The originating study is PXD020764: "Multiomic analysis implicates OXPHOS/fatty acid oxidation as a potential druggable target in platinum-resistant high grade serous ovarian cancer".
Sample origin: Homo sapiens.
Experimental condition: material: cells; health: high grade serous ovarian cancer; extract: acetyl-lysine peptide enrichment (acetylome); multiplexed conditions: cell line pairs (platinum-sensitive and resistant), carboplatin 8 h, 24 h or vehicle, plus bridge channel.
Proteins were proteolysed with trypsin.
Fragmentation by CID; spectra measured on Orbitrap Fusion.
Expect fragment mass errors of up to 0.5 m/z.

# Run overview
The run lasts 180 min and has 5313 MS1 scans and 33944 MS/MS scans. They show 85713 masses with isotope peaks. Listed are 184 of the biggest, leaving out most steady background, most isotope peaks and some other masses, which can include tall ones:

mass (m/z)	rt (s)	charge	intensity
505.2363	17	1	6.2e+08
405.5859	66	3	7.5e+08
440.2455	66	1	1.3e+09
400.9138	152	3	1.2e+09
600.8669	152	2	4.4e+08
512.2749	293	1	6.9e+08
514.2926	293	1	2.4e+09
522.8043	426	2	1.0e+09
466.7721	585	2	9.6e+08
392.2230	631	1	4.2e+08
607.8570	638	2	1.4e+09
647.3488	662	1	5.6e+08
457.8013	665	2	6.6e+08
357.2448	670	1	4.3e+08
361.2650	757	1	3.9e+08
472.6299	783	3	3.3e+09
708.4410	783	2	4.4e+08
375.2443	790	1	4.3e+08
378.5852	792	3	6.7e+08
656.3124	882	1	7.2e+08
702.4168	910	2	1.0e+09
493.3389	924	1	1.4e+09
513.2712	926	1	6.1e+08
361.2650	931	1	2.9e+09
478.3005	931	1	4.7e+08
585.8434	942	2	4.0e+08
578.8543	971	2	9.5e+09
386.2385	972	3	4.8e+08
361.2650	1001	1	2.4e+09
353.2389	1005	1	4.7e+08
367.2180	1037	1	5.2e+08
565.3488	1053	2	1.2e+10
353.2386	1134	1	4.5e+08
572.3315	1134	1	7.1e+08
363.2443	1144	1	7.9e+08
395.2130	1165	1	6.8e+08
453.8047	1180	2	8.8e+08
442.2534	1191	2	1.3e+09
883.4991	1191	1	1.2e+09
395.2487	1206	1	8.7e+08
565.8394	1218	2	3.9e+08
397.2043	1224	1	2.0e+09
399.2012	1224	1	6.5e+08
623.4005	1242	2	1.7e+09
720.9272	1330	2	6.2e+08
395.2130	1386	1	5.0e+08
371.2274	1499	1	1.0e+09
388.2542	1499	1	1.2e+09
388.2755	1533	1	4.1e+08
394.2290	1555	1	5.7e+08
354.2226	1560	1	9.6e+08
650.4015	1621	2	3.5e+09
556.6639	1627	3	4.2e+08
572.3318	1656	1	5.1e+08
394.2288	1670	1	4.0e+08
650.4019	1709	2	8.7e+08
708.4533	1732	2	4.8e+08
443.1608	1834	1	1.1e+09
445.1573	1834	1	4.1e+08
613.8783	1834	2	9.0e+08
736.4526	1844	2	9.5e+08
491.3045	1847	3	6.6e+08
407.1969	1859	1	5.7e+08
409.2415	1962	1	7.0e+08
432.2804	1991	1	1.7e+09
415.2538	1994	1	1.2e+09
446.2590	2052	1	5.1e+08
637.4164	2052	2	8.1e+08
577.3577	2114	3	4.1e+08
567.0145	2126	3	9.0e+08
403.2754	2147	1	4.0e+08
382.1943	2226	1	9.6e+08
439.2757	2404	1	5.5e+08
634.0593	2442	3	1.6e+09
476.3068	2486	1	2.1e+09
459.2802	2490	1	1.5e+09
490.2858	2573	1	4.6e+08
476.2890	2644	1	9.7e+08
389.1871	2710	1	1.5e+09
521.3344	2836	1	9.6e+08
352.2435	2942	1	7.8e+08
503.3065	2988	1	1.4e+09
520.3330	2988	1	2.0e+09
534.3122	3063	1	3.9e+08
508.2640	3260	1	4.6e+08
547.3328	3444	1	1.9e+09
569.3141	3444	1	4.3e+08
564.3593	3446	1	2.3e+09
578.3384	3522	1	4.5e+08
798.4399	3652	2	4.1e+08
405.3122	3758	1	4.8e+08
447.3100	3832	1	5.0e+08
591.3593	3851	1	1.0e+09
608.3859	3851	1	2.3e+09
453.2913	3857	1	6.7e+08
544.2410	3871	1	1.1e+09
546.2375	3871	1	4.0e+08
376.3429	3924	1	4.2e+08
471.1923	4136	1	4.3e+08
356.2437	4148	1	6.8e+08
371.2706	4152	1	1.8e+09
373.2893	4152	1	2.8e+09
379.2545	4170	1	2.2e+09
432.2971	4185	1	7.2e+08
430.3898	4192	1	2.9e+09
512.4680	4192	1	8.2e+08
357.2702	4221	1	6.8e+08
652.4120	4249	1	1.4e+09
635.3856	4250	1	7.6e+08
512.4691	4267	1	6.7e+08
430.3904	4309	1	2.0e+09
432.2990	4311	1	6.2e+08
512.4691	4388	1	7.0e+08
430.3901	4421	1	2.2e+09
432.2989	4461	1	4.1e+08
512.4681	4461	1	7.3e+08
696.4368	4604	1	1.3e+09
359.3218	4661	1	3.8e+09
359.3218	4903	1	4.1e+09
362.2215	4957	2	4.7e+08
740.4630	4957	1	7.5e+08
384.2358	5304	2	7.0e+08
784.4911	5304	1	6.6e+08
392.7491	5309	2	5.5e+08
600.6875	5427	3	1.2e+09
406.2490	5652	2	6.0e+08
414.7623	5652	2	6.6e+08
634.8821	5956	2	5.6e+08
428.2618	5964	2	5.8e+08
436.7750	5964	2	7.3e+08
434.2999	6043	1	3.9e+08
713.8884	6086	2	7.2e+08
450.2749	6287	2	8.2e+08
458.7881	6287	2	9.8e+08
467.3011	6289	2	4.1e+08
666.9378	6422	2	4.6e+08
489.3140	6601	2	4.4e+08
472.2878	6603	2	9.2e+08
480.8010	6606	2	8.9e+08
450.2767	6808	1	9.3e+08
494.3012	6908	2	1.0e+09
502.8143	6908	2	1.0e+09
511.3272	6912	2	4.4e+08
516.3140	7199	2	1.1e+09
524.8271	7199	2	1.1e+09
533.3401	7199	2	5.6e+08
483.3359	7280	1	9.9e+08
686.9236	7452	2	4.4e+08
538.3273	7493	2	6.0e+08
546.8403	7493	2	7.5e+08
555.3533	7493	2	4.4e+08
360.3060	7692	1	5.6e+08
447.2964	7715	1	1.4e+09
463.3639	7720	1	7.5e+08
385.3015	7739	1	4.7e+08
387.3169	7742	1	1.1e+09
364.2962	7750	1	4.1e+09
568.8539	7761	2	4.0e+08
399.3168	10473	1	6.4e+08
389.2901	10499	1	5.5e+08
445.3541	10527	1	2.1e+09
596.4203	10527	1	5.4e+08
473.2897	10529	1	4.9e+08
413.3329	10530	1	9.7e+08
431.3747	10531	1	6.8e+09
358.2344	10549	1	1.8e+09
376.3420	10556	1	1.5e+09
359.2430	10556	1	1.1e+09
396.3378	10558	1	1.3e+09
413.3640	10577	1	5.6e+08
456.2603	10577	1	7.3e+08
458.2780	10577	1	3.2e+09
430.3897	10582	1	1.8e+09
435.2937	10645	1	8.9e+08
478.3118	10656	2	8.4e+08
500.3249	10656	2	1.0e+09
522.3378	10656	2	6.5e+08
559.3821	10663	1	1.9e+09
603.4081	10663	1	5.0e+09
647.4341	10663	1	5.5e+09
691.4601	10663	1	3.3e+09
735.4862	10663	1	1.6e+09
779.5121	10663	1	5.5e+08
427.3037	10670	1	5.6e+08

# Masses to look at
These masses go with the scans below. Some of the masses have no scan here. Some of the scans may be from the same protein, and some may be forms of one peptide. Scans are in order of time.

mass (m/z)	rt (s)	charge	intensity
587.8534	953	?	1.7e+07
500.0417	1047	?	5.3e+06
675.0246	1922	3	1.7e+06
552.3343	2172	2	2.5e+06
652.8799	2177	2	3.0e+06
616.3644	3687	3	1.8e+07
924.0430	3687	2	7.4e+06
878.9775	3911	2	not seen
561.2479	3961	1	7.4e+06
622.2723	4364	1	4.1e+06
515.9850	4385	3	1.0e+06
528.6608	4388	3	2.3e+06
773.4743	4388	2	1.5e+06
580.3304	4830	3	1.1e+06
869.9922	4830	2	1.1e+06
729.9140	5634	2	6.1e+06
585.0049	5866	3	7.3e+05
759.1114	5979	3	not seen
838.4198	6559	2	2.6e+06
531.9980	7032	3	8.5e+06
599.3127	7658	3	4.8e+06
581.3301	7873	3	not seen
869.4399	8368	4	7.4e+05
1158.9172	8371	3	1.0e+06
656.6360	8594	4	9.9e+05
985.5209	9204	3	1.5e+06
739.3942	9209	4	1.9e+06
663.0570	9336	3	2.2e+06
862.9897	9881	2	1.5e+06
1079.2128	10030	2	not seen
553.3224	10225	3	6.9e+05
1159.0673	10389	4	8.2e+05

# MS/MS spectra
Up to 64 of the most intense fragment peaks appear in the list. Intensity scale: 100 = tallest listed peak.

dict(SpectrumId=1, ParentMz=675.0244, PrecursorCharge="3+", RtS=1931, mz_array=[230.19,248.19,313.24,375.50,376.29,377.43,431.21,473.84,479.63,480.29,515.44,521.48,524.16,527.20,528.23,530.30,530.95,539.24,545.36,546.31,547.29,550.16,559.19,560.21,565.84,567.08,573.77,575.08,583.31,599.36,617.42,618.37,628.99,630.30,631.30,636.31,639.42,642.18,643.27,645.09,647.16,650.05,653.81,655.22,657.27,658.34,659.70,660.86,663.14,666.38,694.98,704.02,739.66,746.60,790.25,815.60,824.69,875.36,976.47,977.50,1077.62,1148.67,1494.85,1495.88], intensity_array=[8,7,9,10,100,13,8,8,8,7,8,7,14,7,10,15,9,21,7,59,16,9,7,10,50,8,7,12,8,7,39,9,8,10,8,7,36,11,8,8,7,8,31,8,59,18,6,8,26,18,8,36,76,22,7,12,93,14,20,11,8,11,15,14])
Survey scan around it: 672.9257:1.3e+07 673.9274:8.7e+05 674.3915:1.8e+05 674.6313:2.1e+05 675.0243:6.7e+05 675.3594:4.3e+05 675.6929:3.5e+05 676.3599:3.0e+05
Possible peptides:
- (+229.16)-EEASGSSVTAEEAK(+42.01)K(+229.16) (high)
Assignments: 376.29 -> y1, 546.31 -> y2, 617.42 -> y3, 746.60 -> y4, 875.36 -> y5, 473.84 -> y6²⁺, 524.16 -> y7²⁺, 573.77 -> y8²⁺, 660.86 -> y10²⁺, 559.19 -> b3, 790.25 -> b6, 976.47 -> b8, 1077.62 -> b9, 539.24 -> b9²⁺, 1148.67 -> b10, 575.08 -> b10²⁺, 639.42 -> b11²⁺, 704.02 -> b12²⁺, 739.66 -> b13²⁺, 824.69 -> b14²⁺, 599.36 -> y3-H2O, 515.44 -> y7-H2O²⁺, 530.30 -> b9-H2O²⁺, 565.84 -> b10-H2O²⁺, 630.30 -> b11-H2O²⁺, 694.98 -> b12-H2O²⁺, 815.60 -> b14-H2O²⁺, 377.43 -> y1 13C, 547.29 -> y2 13C, 977.50 -> b8 13C

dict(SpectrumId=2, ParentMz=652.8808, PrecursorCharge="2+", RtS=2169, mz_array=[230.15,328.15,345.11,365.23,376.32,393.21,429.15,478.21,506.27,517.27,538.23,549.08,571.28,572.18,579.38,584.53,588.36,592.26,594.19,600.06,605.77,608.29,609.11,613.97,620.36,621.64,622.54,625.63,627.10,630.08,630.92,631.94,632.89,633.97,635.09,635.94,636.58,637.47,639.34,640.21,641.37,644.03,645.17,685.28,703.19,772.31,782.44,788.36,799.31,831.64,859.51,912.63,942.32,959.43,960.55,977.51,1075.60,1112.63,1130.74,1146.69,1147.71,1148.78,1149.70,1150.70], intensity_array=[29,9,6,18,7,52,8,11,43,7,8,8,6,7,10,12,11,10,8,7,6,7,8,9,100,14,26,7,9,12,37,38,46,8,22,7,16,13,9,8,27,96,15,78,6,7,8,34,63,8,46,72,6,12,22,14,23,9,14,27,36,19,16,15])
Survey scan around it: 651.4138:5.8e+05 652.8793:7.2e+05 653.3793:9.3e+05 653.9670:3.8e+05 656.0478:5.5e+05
Possible peptides:
- (+229.16)-YINPAATK(+42.01)R (high)
Assignments: 345.11 -> y2, 517.27 -> y4, 588.36 -> y5, 685.28 -> y6, 799.31 -> y7, 912.63 -> y8, 393.21 -> b1, 506.27 -> b2, 620.36 -> b3, 788.36 -> b5, 859.51 -> b6, 960.55 -> b7, 1130.74 -> b8, 328.15 -> y2-NH3, 429.15 -> y3-NH3, 571.28 -> y5-NH3, 782.44 -> y7-NH3, 1112.63 -> b8-H2O, 365.23 -> a1, 478.21 -> a2, 592.26 -> a3, 644.03 -> precursor-H2O²⁺

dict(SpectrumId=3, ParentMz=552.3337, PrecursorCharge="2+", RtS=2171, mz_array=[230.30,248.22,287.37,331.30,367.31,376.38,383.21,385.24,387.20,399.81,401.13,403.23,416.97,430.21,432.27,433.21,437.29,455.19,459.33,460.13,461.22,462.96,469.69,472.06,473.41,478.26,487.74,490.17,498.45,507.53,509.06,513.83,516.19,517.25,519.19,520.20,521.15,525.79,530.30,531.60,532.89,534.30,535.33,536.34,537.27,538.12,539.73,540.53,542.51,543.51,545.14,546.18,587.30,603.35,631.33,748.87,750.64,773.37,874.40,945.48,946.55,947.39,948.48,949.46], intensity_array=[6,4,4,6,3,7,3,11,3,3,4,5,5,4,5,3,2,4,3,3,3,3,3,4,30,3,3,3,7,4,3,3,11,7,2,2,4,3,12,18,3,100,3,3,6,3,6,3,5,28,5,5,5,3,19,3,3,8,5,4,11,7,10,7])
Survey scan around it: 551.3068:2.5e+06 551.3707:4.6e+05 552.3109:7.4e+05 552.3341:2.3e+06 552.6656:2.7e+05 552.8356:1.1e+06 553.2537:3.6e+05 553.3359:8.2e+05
Possible peptides: unknown

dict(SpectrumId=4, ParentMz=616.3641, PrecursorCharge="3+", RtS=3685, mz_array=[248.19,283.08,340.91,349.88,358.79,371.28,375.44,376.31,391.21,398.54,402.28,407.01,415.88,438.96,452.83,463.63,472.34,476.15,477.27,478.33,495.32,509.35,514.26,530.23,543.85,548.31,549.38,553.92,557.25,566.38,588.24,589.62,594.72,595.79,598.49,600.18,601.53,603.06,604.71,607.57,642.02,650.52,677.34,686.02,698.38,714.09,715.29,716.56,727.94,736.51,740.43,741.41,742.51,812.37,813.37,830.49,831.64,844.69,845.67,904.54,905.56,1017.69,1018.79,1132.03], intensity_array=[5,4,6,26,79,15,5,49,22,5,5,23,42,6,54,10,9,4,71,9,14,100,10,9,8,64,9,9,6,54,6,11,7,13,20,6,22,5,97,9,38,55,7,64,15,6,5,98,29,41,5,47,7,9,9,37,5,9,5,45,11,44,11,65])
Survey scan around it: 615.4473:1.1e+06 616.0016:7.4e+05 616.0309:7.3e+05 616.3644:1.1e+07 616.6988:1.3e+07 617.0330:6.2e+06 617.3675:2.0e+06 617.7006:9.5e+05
Possible peptides:
- (+229.16)-QGVGK(+42.01)YINPAATK(+229.16) (high)
Assignments: 376.31 -> y1, 477.27 -> y2, 548.31 -> y3, 716.56 -> y5, 358.79 -> y5²⁺, 830.49 -> y6, 415.88 -> y6²⁺, 472.34 -> y7²⁺, 553.92 -> y8²⁺, 514.26 -> b3, 741.41 -> b5, 371.28 -> b5²⁺, 904.54 -> b6, 452.83 -> b6²⁺, 1017.69 -> b7, 509.35 -> b7²⁺, 566.38 -> b8²⁺, 650.52 -> b10²⁺, 686.02 -> b11²⁺, 736.51 -> b12²⁺, 530.23 -> y3-H2O, 601.53 -> y4-H2O, 698.38 -> y5-H2O, 407.01 -> y6-H2O²⁺, 478.33 -> y2 13C, 549.38 -> y3 13C, 742.51 -> b5 13C, 831.64 -> y6 13C, 905.56 -> b6 13C, 1018.79 -> b7 13C

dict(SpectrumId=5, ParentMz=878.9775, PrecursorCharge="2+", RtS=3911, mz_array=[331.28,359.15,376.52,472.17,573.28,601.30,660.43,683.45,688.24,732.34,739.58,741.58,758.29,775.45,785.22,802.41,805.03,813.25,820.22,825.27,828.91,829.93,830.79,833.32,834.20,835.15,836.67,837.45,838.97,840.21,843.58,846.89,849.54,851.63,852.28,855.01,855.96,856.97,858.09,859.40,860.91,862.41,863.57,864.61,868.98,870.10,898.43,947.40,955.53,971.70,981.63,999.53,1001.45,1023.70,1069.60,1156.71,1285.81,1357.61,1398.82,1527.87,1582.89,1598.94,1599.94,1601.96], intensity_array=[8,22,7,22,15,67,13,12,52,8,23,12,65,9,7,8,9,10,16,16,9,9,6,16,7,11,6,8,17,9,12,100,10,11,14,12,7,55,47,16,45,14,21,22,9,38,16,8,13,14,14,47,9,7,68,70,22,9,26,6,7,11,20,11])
Possible peptides:
- (+229.16)-ELESPLTPGK(+42.01)VC(+57.02)R (high)
Assignments: 758.29 -> y6, 859.40 -> y7, 1069.60 -> y9, 1156.71 -> y10, 1285.81 -> y11, 1398.82 -> y12, 359.15 -> b1, 472.17 -> b2, 601.30 -> b3, 688.24 -> b4, 785.22 -> b5, 898.43 -> b6, 999.53 -> b7, 1582.89 -> b12, 955.53 -> y8-NH3, 981.63 -> b7-H2O, 331.28 -> a1, 573.28 -> a3, 660.43 -> a4, 870.10 -> precursor-H2O²⁺

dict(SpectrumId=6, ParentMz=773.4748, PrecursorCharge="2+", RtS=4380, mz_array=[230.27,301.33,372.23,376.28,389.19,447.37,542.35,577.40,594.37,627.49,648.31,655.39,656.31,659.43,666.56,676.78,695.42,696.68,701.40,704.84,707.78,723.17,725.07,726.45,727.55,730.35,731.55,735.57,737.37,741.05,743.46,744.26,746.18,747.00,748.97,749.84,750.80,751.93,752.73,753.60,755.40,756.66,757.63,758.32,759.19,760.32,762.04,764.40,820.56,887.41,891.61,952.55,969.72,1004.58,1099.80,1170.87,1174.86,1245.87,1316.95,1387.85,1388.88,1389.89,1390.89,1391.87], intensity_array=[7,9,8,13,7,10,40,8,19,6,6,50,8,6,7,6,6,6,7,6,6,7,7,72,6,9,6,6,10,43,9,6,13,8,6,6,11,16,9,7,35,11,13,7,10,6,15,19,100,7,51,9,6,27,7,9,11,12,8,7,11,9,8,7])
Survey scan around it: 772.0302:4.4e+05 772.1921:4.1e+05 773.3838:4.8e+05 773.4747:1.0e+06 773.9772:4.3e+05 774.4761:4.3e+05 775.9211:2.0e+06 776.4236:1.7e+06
Possible peptides:
- (+229.16)-AAK(+42.01)LAPEFAK(+229.16) (high)
Assignments: 376.28 -> y1, 447.37 -> y2, 594.37 -> y3, 820.56 -> y5, 891.61 -> y6, 1004.58 -> y7, 1174.86 -> y8, 1245.87 -> y9, 301.33 -> b1, 372.23 -> b2, 542.35 -> b3, 655.39 -> b4, 726.45 -> b5, 952.55 -> b7, 577.40 -> y3-NH3, 627.49 -> a4, 764.40 -> precursor-H2O²⁺, 656.31 -> b4 13C, 727.55 -> b5 13C

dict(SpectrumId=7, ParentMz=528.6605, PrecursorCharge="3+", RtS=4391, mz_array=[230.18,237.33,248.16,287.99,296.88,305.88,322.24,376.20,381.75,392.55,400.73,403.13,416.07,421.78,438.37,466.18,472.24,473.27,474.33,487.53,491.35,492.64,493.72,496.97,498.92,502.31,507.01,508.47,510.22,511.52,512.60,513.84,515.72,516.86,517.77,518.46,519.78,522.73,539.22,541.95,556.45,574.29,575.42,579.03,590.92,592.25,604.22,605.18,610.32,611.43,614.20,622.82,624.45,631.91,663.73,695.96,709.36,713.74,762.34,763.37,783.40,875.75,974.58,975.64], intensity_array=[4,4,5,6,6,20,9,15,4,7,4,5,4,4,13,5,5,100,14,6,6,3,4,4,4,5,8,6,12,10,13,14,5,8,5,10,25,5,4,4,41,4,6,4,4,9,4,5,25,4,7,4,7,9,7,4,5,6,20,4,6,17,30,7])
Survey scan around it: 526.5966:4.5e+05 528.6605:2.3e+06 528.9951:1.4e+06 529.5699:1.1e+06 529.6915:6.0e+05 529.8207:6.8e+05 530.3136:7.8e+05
Possible peptides:
- (+229.16)-FGTINIVHPK(+229.16) (high)
Assignments: 376.20 -> y1, 473.27 -> y2, 610.32 -> y3, 305.88 -> y3²⁺, 709.36 -> y4, 762.34 -> b5, 381.75 -> b5²⁺, 438.37 -> b6²⁺, 974.58 -> b7, 556.45 -> b8²⁺, 592.25 -> y3-H2O, 474.33 -> y2 13C, 611.43 -> y3 13C, 763.37 -> b5 13C, 975.64 -> b7 13C

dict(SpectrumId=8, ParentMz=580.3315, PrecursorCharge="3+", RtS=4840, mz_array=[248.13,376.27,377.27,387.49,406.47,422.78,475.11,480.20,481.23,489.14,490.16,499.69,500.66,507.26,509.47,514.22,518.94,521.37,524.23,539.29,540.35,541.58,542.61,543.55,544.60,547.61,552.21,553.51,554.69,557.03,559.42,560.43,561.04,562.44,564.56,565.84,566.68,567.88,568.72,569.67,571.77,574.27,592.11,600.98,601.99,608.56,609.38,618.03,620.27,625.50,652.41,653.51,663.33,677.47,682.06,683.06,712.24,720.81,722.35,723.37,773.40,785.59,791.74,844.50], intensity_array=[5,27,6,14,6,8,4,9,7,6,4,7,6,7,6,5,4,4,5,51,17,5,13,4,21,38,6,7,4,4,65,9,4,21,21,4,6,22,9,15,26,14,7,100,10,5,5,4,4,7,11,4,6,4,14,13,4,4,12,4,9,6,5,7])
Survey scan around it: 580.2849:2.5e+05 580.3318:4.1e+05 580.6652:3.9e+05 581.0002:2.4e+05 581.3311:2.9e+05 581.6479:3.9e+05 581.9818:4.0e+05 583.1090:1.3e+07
Possible peptides:
- (+229.16)-MELK(+42.01)ADQLYK(+229.16) (high)
Assignments: 376.27 -> y1, 539.29 -> y2, 652.41 -> y3, 625.50 -> y8²⁺, 773.40 -> b4, 387.49 -> b4²⁺, 844.50 -> b5, 422.78 -> b5²⁺, 480.20 -> b6²⁺, 544.60 -> b7²⁺, 600.98 -> b8²⁺, 574.27 -> precursor-H2O³⁺, 377.27 -> y1 13C, 540.35 -> y2 13C, 653.51 -> y3 13C

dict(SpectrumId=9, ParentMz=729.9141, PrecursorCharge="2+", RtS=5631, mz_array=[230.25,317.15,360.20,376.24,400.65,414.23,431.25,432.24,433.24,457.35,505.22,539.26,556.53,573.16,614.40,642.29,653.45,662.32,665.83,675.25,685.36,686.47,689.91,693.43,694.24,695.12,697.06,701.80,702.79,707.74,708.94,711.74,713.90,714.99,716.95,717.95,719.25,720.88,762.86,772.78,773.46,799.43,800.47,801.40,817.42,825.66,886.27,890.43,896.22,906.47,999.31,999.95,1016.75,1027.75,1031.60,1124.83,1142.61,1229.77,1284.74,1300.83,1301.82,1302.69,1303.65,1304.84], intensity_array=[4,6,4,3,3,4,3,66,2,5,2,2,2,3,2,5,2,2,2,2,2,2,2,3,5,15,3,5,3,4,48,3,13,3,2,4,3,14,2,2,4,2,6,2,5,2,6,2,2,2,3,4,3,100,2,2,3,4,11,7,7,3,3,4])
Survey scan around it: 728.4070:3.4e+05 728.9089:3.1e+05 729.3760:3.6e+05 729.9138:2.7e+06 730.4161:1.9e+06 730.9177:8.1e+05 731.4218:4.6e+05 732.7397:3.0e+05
Possible peptides:
- (+229.16)-SDPIMLLK(+42.01)DR (high)
Assignments: 573.16 -> y4, 686.47 -> y5, 817.42 -> y6, 1027.75 -> y8, 1142.61 -> y9, 317.15 -> b1, 432.24 -> b2, 642.29 -> b4, 773.46 -> b5, 1284.74 -> b9, 799.43 -> y6-H2O, 800.47 -> y6-NH3, 414.23 -> b2-H2O, 614.40 -> a4, 720.88 -> precursor-H2O²⁺, 433.24 -> b2 13C, 801.40 -> y6-NH3 13C

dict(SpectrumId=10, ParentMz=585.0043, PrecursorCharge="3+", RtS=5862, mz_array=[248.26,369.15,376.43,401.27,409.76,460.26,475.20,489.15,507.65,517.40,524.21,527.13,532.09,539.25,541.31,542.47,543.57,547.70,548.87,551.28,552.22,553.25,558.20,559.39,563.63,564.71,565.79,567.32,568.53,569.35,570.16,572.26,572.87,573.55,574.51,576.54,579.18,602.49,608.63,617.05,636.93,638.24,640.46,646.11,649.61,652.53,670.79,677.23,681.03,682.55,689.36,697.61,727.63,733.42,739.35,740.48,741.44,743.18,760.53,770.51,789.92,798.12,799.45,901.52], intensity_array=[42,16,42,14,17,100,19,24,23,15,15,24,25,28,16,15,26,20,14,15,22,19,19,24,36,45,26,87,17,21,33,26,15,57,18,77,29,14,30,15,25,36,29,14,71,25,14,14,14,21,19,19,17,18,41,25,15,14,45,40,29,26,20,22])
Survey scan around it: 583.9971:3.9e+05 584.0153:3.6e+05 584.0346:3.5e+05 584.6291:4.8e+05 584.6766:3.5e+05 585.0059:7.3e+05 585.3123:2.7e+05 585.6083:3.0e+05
Possible peptides:
- (+229.16)-ALELNMLSLK(+42.01)GHR (fairly high)
Assignments: 369.15 -> y3, 539.25 -> y4, 652.53 -> y5, 739.35 -> y6, 770.51 -> b5, 901.52 -> b6, 551.28 -> b8²⁺, 789.92 -> b12²⁺, 579.18 -> precursor-H2O³⁺, 740.48 -> y6 13C

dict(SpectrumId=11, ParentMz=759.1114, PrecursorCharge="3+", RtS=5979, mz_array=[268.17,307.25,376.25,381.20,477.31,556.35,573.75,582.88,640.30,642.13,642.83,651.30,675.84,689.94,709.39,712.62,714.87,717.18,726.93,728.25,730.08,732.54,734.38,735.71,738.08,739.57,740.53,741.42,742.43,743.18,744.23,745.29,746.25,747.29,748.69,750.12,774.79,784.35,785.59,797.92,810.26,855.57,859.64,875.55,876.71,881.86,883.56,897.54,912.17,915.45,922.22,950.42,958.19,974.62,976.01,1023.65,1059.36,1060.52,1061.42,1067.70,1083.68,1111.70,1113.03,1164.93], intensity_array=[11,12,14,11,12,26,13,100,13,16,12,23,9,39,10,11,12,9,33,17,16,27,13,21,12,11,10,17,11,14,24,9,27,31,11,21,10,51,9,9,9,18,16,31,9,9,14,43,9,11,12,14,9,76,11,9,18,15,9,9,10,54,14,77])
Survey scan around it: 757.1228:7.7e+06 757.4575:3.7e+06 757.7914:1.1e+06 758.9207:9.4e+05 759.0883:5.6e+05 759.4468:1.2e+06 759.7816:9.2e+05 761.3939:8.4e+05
Compared with scan 7, this peptide measures about 691.35 Da heavier. The peaks in common include that scan's b7, b8²⁺ and y1.
Possible peptides:
- (+229.16)-FGTINIVHPK(+42.01)LGSYTK(+229.16) (high)
Assignments: 376.25 -> y1, 477.31 -> y2, 640.30 -> y3, 784.35 -> y5, 897.54 -> y6, 1067.70 -> y7, 582.88 -> y8²⁺, 875.55 -> b6, 974.62 -> b7, 1111.70 -> b8, 556.35 -> b8²⁺, 689.94 -> b10²⁺, 950.42 -> y15²⁺ or b15²⁺, 876.71 -> b6 13C

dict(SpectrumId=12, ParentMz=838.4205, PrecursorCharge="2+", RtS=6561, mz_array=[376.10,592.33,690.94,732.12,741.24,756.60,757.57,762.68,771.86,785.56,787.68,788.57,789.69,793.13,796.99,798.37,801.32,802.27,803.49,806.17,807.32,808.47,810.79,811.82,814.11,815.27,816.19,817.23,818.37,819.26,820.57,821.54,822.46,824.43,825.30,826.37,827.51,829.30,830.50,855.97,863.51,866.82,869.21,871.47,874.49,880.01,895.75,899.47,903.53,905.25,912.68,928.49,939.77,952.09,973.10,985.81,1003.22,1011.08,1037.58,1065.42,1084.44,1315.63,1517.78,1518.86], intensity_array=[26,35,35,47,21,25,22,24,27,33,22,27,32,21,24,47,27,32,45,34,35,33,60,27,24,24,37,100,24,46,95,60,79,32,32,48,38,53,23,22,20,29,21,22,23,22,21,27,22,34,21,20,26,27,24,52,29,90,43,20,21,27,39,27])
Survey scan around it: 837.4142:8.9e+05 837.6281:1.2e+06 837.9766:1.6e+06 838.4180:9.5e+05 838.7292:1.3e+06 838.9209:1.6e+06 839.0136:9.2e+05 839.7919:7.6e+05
Possible peptides:
- (+229.16)-MC(+57.02)AVFGGIYC(+57.02)LR (high)
Assignments: 985.81 -> y8, 1084.44 -> y9, 1315.63 -> y11, 592.33 -> b3, 1065.42 -> b8, 820.57 -> b5-H2O, 829.30 -> precursor-H2O²⁺, 821.54 -> b5-H2O 13C

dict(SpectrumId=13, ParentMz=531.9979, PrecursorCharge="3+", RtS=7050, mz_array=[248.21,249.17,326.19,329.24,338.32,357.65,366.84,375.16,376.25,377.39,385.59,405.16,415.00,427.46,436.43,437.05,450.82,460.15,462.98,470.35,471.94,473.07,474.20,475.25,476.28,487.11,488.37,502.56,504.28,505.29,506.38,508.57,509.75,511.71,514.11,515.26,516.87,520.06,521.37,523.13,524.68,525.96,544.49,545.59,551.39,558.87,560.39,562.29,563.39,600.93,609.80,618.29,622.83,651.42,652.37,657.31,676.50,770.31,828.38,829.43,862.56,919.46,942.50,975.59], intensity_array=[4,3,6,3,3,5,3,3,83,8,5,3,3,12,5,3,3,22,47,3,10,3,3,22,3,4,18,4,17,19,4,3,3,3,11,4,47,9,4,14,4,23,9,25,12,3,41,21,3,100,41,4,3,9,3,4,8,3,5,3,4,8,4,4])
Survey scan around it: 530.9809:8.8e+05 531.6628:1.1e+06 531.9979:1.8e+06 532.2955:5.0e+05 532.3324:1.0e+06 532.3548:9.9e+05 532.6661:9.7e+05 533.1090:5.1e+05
Possible peptides:
- (+229.16)-YALVWGLSVK(+229.16) (high)
Assignments: 376.25 -> y1, 475.25 -> y2, 562.29 -> y3, 366.84 -> y5²⁺, 676.50 -> b4, 862.56 -> b5, 919.46 -> b6, 516.87 -> b7²⁺, 560.39 -> b8²⁺, 609.80 -> b9²⁺, 551.39 -> b8-H2O²⁺, 600.93 -> b9-H2O²⁺, 460.15 -> b6²⁺ or y6²⁺, 525.96 -> precursor-H2O³⁺, 377.39 -> y1 13C, 476.28 -> y2 13C, 563.39 -> y3 13C

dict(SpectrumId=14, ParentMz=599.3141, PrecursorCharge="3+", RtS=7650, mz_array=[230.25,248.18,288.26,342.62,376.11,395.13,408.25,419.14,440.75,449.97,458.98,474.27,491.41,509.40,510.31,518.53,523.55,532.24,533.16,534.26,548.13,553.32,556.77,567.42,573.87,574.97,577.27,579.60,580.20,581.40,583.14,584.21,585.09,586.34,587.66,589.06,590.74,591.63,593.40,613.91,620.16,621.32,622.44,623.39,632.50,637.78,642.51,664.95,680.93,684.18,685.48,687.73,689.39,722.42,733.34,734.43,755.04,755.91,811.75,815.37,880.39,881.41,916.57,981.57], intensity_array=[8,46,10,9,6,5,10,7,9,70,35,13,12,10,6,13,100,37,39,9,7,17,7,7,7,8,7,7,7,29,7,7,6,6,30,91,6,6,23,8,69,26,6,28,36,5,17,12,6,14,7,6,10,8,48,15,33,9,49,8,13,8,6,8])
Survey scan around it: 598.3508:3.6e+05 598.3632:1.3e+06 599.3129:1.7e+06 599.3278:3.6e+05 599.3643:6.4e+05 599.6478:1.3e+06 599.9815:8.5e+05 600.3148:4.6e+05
Possible peptides:
- (+229.16)-HSVMMTFLSNMLR (high)
Assignments: 288.26 -> y2, 419.14 -> y3, 533.16 -> y4, 620.16 -> y5, 733.34 -> y6, 880.39 -> y7, 440.75 -> y7²⁺, 981.57 -> y8, 491.41 -> y8²⁺, 556.77 -> y9²⁺, 553.32 -> b3, 684.18 -> b4, 342.62 -> b4²⁺, 815.37 -> b5, 408.25 -> b5²⁺, 458.98 -> b6²⁺, 532.24 -> b7²⁺, 589.06 -> b8²⁺, 632.50 -> b9²⁺, 689.39 -> b10²⁺, 755.04 -> b11²⁺, 811.75 -> b12²⁺, 623.39 -> b9-H2O²⁺, 593.40 -> precursor-H2O³⁺, 534.26 -> y4 13C, 621.32 -> y5 13C, 734.43 -> y6 13C, 881.41 -> y7 13C

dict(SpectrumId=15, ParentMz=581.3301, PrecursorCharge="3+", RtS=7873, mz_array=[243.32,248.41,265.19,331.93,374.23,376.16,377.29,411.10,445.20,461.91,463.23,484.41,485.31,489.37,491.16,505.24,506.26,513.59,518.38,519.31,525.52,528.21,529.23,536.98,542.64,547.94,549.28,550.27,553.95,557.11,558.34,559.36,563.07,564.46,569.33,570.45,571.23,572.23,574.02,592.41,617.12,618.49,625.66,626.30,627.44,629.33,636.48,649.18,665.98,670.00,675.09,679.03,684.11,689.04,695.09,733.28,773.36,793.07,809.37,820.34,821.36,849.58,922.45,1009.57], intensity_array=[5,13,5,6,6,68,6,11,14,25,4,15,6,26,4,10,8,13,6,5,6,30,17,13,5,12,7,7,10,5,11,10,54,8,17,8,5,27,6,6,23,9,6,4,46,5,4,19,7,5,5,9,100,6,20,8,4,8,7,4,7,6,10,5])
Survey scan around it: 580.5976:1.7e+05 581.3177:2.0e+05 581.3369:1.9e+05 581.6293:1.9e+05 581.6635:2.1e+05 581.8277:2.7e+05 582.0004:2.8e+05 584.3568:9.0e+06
Possible peptides:
- (+229.16)-M(+15.99)ILFAFGSALAQAR isolated at M+1 (fairly high)
Assignments: 374.23 -> y3, 445.20 -> y4, 558.34 -> y5, 629.33 -> y6, 773.36 -> y8, 626.30 -> y12²⁺, 821.36 -> b5, 513.59 -> b7²⁺, 592.41 -> b9²⁺, 649.18 -> b10²⁺, 684.11 -> b11²⁺, 547.94 -> b8-H2O²⁺

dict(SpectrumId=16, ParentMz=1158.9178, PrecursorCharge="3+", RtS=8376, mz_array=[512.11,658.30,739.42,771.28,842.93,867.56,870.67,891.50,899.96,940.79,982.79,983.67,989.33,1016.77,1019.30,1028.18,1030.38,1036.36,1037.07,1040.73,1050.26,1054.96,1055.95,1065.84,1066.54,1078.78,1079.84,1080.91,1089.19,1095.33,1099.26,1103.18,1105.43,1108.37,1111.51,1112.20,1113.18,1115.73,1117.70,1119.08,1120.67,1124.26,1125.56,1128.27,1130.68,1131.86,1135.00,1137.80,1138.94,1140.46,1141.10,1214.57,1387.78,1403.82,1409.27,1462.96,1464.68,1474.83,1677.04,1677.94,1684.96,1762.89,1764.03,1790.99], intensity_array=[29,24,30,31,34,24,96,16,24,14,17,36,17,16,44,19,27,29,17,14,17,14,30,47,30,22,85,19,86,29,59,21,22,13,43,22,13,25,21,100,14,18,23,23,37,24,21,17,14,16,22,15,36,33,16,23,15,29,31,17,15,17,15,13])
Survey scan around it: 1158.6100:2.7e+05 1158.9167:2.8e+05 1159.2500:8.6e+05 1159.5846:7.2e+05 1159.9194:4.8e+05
Possible peptides:
- (+229.16)-DEIALVLFGTDGTDNPLSGGDQYQNITVHR (fairly high)
Assignments: 512.11 -> y4, 739.42 -> y6, 867.56 -> y7, 1030.38 -> y8, 1387.78 -> y12, 1474.83 -> y13, 1684.96 -> y15, 842.93 -> y15²⁺, 899.96 -> y16²⁺, 1409.27 -> y26²⁺, 658.30 -> b4, 771.28 -> b5, 870.67 -> b6, 983.67 -> b7, 1130.68 -> b8, 1403.82 -> b11, 1677.04 -> b14, 1790.99 -> b15, 1131.86 -> b8 13C, 1677.94 -> b14 13C

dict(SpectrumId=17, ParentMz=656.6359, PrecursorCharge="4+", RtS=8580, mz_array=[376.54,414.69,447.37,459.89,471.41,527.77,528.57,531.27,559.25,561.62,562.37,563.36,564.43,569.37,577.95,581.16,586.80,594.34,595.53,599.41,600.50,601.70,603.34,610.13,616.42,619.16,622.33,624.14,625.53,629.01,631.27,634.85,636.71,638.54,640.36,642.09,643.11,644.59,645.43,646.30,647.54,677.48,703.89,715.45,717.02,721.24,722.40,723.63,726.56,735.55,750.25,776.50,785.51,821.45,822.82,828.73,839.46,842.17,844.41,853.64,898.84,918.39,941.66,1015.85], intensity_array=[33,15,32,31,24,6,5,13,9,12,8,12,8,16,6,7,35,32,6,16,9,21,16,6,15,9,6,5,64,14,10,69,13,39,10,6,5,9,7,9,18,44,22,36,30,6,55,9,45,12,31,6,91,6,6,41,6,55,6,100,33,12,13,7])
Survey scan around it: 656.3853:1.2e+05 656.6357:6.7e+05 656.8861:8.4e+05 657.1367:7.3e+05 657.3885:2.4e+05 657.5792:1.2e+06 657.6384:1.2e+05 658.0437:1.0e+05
Possible peptides:
- (+229.16)-VMVGVIILYDHVHPVGAFAK(+229.16) (high)
Assignments: 447.37 -> y2, 594.34 -> y3, 722.40 -> y5, 821.45 -> y6, 918.39 -> y7, 577.95 -> y9²⁺, 646.30 -> y10²⁺, 703.89 -> y11²⁺, 842.17 -> y13²⁺, 898.84 -> y14²⁺, 559.25 -> b3, 616.42 -> b4, 715.45 -> b5, 941.66 -> b7, 735.55 -> b11²⁺, 853.64 -> b13²⁺, 634.85 -> b15³⁺, 1015.85 -> b17²⁺, 677.48 -> b17³⁺, 750.25 -> b19³⁺, 531.27 -> a3, 726.56 -> b18³⁺ or b11-H2O²⁺, 595.53 -> y3 13C

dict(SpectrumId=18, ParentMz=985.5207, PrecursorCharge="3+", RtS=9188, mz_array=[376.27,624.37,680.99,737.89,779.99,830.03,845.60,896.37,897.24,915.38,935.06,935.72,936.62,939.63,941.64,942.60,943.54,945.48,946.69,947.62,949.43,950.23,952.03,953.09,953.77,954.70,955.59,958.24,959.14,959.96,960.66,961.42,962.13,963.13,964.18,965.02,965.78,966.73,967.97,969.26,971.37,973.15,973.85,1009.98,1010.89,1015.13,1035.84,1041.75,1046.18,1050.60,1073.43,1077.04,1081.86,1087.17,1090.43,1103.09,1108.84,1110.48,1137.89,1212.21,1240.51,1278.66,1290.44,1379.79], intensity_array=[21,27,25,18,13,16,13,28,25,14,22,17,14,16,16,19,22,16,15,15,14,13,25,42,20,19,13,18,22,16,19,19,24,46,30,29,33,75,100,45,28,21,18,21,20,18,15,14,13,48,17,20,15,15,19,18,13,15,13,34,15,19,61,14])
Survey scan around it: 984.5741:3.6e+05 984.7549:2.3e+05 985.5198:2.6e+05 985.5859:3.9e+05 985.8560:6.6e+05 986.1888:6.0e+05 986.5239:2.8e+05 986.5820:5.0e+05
Possible peptides:
- (+229.16)-VFHFLVFQLNTTDLDC(+57.02)NEGVK(+229.16) (high)
Assignments: 376.27 -> y1, 1050.60 -> y7, 1278.66 -> y9, 1379.79 -> y10, 1041.75 -> y16²⁺, 624.37 -> b8²⁺, 680.99 -> b9²⁺, 737.89 -> b10²⁺, 896.37 -> b13²⁺, 953.09 -> b14²⁺, 1090.43 -> b16²⁺, 1212.21 -> b18²⁺, 1290.44 -> b20²⁺, 830.03 -> b12-H2O²⁺, 845.60 -> y13-H2O²⁺ or a5, 1240.51 -> b19²⁺ or y19²⁺

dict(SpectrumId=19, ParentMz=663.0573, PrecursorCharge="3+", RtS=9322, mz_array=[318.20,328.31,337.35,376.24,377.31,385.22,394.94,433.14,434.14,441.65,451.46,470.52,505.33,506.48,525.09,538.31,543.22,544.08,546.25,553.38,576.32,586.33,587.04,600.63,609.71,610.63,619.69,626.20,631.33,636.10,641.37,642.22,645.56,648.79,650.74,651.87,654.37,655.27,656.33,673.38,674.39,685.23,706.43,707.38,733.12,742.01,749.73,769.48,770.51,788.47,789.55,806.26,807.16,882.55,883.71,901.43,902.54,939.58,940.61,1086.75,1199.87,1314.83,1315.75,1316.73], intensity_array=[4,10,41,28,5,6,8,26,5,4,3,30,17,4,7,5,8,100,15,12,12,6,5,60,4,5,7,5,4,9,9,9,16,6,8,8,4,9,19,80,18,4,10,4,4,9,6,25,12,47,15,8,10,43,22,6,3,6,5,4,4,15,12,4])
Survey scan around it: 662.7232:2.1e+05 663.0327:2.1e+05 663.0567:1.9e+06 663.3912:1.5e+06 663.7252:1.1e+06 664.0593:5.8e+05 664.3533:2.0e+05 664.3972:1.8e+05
Possible peptides:
- (+229.16)-ELAILLGM(+15.99)LDPAEK(+229.16) (high)
Assignments: 376.24 -> y1, 505.33 -> y2, 576.32 -> y3, 673.38 -> y4, 337.35 -> y4²⁺, 788.47 -> y5, 901.43 -> y6, 553.38 -> y8²⁺, 543.22 -> b3, 769.48 -> b5, 882.55 -> b6, 939.58 -> b7, 470.52 -> b7²⁺, 1086.75 -> b8, 544.08 -> b8²⁺, 600.63 -> b9²⁺, 1314.83 -> b10, 706.43 -> b11²⁺, 742.01 -> b12²⁺, 656.33 -> b4 or y4-NH3, 377.31 -> y1 13C, 506.48 -> y2 13C, 674.39 -> y4 13C, 770.51 -> b5 13C, 789.55 -> y5 13C, 883.71 -> b6 13C, 902.54 -> y6 13C, 1315.75 -> b10 13C

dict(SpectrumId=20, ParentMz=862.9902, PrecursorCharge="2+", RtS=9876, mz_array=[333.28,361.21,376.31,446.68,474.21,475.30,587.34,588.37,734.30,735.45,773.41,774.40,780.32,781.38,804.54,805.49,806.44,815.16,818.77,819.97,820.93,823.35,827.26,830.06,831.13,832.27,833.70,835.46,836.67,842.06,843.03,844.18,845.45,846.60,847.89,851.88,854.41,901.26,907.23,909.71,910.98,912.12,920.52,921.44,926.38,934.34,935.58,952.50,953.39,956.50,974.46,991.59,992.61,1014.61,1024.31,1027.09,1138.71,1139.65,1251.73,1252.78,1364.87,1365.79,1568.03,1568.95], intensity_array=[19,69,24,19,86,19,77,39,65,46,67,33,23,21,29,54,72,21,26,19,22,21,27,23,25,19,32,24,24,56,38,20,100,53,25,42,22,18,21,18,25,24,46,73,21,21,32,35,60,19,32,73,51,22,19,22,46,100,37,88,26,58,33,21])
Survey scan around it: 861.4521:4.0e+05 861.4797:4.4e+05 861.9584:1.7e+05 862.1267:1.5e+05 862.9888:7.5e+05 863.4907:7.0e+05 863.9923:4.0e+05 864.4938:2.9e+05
Possible peptides:
- (+229.16)-MILFAFGSALAQAR (fairly high)
Assignments: 773.41 -> y8, 920.52 -> y9, 991.59 -> y10, 1138.71 -> y11, 1251.73 -> y12, 1364.87 -> y13, 361.21 -> b1, 474.21 -> b2, 587.34 -> b3, 734.30 -> b4, 805.49 -> b5, 952.50 -> b6, 333.28 -> a1, 475.30 -> b2 13C, 588.37 -> b3 13C, 774.40 -> y8 13C, 992.61 -> y10 13C

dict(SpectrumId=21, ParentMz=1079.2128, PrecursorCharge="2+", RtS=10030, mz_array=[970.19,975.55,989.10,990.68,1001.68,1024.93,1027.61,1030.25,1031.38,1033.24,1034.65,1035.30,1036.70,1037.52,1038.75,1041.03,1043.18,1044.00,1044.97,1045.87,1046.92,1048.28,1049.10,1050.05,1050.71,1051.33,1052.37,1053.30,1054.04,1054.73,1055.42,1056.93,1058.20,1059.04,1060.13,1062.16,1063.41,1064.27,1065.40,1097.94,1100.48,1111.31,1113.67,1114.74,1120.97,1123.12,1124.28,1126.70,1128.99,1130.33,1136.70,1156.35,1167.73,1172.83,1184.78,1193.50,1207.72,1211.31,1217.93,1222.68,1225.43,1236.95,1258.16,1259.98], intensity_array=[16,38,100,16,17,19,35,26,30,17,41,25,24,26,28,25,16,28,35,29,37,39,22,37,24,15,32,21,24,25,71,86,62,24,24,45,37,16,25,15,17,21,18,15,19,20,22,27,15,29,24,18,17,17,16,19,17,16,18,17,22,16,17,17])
Possible peptides: no reliable match

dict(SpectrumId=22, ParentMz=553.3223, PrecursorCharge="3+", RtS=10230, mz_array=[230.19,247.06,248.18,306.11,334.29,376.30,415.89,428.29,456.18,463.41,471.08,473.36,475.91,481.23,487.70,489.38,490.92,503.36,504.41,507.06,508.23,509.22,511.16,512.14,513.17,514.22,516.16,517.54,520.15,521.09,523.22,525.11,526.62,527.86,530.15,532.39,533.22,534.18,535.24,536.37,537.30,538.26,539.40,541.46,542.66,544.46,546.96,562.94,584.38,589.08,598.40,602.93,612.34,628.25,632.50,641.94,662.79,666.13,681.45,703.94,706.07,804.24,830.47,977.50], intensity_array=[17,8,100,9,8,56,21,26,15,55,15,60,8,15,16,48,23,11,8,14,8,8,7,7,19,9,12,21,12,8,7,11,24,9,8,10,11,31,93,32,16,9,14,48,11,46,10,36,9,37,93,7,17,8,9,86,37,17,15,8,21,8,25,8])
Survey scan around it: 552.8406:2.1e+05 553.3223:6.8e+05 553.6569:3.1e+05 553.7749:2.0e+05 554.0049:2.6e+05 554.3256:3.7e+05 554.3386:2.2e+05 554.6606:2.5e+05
Possible peptides:
- (+229.16)-FPWVAFFASK(+229.16) (high)
Assignments: 376.30 -> y1, 463.41 -> y2, 534.18 -> y3, 681.45 -> y4, 830.47 -> b5, 415.89 -> b5²⁺, 977.50 -> b6, 489.38 -> b6²⁺, 562.94 -> b7²⁺, 598.40 -> b8²⁺, 632.50 -> a3 or y9-H2O²⁺

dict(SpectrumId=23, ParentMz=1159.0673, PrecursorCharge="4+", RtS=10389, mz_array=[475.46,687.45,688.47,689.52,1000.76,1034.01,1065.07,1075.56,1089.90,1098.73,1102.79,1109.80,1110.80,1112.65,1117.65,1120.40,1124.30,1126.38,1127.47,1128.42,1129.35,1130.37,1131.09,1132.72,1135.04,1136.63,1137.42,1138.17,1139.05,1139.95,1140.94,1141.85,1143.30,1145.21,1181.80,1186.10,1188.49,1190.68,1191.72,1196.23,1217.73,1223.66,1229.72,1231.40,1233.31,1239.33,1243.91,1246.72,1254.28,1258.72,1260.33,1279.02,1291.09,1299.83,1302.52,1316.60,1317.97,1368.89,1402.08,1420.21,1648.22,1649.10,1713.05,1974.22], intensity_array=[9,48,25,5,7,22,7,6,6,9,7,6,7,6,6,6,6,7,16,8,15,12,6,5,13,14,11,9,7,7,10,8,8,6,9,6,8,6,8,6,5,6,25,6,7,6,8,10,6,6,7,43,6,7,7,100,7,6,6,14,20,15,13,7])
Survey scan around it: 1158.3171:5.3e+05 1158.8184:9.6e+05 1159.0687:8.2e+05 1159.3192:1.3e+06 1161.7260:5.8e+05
Possible peptides:
- (+229.16)-IPDPSTWN(+0.98)LNPDASYVYYC(+57.02)ANETVHGVEFDFIPDVK(+229.16) isolated at M+1 (very low)
- (+229.16)-IPDPSTWNLNPDASYVYYC(+57.02)ANETVHGVEFDFIPDVK(+229.16) isolated at M+2 (very low)
- (+229.16)-IPDPSTWNLN(+0.98)PDASYVYYC(+57.02)ANETVHGVEFDFIPDVK(+229.16) isolated at M+1 (very low)
Assignments for the leading candidate: 475.46 -> y2, 687.45 -> y4, 1316.60 -> y20²⁺, 1368.89 -> b10, 1243.91 -> b19²⁺, 1648.22 -> b27²⁺, 1191.72 -> y8-H2O, 688.47 -> y4 13C

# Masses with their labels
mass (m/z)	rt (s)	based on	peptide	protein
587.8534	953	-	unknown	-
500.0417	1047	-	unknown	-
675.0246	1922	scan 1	(+229.16)-EEASGSSVTAEEAK(+42.01)K(+229.16)	XRCC5
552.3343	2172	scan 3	unknown	-
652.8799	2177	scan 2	(+229.16)-YINPAATK(+42.01)R	PPIL2
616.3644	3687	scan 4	(+229.16)-QGVGK(+42.01)YINPAATK(+229.16)	PPIL2
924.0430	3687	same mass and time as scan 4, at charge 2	(+229.16)-QGVGK(+42.01)YINPAATK(+229.16)	PPIL2
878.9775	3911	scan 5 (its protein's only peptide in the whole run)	(+229.16)-ELESPLTPGK(+42.01)VC(+57.02)R	ZNF609 (rests on one peptide)
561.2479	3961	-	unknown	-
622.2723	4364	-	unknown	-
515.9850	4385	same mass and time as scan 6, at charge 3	(+229.16)-AAK(+42.01)LAPEFAK(+229.16)	PRDX6
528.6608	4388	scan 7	(+229.16)-FGTINIVHPK(+229.16)	PSAT1
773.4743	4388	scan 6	(+229.16)-AAK(+42.01)LAPEFAK(+229.16)	PRDX6
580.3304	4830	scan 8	(+229.16)-MELK(+42.01)ADQLYK(+229.16)	PDHA1 (or a close relative)
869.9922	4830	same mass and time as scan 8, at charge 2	(+229.16)-MELK(+42.01)ADQLYK(+229.16)	PDHA1 (or a close relative)
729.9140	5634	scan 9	(+229.16)-SDPIMLLK(+42.01)DR	PDHA1
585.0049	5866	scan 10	(+229.16)-ALELNMLSLK(+42.01)GHR	PSAT1
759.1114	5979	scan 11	(+229.16)-FGTINIVHPK(+42.01)LGSYTK(+229.16)	PSAT1
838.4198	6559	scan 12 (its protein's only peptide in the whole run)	(+229.16)-MC(+57.02)AVFGGIYC(+57.02)LR	CHM (or a close relative) (rests on one peptide)
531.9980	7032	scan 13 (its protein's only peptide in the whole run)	(+229.16)-YALVWGLSVK(+229.16)	DRG1 (rests on one peptide)
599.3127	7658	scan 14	(+229.16)-HSVMMTFLSNMLR	COPG2
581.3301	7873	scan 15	(+229.16)-M(+15.99)ILFAFGSALAQAR isolated at M+1	MRPL37
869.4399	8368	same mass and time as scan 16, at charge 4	(+229.16)-DEIALVLFGTDGTDNPLSGGDQYQNITVHR	XRCC5
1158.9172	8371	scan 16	(+229.16)-DEIALVLFGTDGTDNPLSGGDQYQNITVHR	XRCC5
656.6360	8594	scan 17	(+229.16)-VMVGVIILYDHVHPVGAFAK(+229.16)	CYRIB
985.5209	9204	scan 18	(+229.16)-VFHFLVFQLNTTDLDC(+57.02)NEGVK(+229.16)	MRPL37
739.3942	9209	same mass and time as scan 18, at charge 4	(+229.16)-VFHFLVFQLNTTDLDC(+57.02)NEGVK(+229.16)	MRPL37
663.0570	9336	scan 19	(+229.16)-ELAILLGM(+15.99)LDPAEK(+229.16)	PRDX6
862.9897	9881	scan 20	(+229.16)-MILFAFGSALAQAR	MRPL37
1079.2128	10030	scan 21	unknown	-
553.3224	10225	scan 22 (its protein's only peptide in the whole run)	(+229.16)-FPWVAFFASK(+229.16)	SETDB1 (rests on one peptide)
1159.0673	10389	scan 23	(+229.16)-IPDPSTWN(+0.98)LNPDASYVYYC(+57.02)ANETVHGVEFDFIPDVK(+229.16) isolated at M+1 (only a guess)	PSAT1, if the peptide is right

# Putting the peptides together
- Scans 1 and 16: 2 peptides of X-ray repair cross-complementing protein 5 (XRCC5, P13010). These scans cover residues 52-81 and 689-703 of its 732 residues.
- Scans 2 and 4: 2 peptides of RING-type E3 ubiquitin-protein ligase PPIL2 (PPIL2, Q13356). These scans cover residues 478-491 of its 520 residues.
- Scans 6 and 19: 2 peptides of Peroxiredoxin-6 (PRDX6, P30041). These scans cover residues 54-63 and 109-122 of its 224 residues.
- Scans 7, 10 and 11: 3 peptides of Phosphoserine aminotransferase (PSAT1, Q9Y617). These scans cover residues 118-133 and 324-336 of its 370 residues. Scan 23 may belong here too.
- Scans 8 and 9: 2 peptides of Pyruvate dehydrogenase E1 component subunit alpha, somatic form, mitochondrial (PDHA1, P08559). These scans cover residues 74-83 and 314-323 of its 390 residues. 1 of the peptides could also come from a close relative.
- Scans 15, 18 and 20: 2 peptides of Large ribosomal subunit protein mL37 (MRPL37, Q9BZE1). These scans cover residues 313-326 and 351-371 of its 423 residues.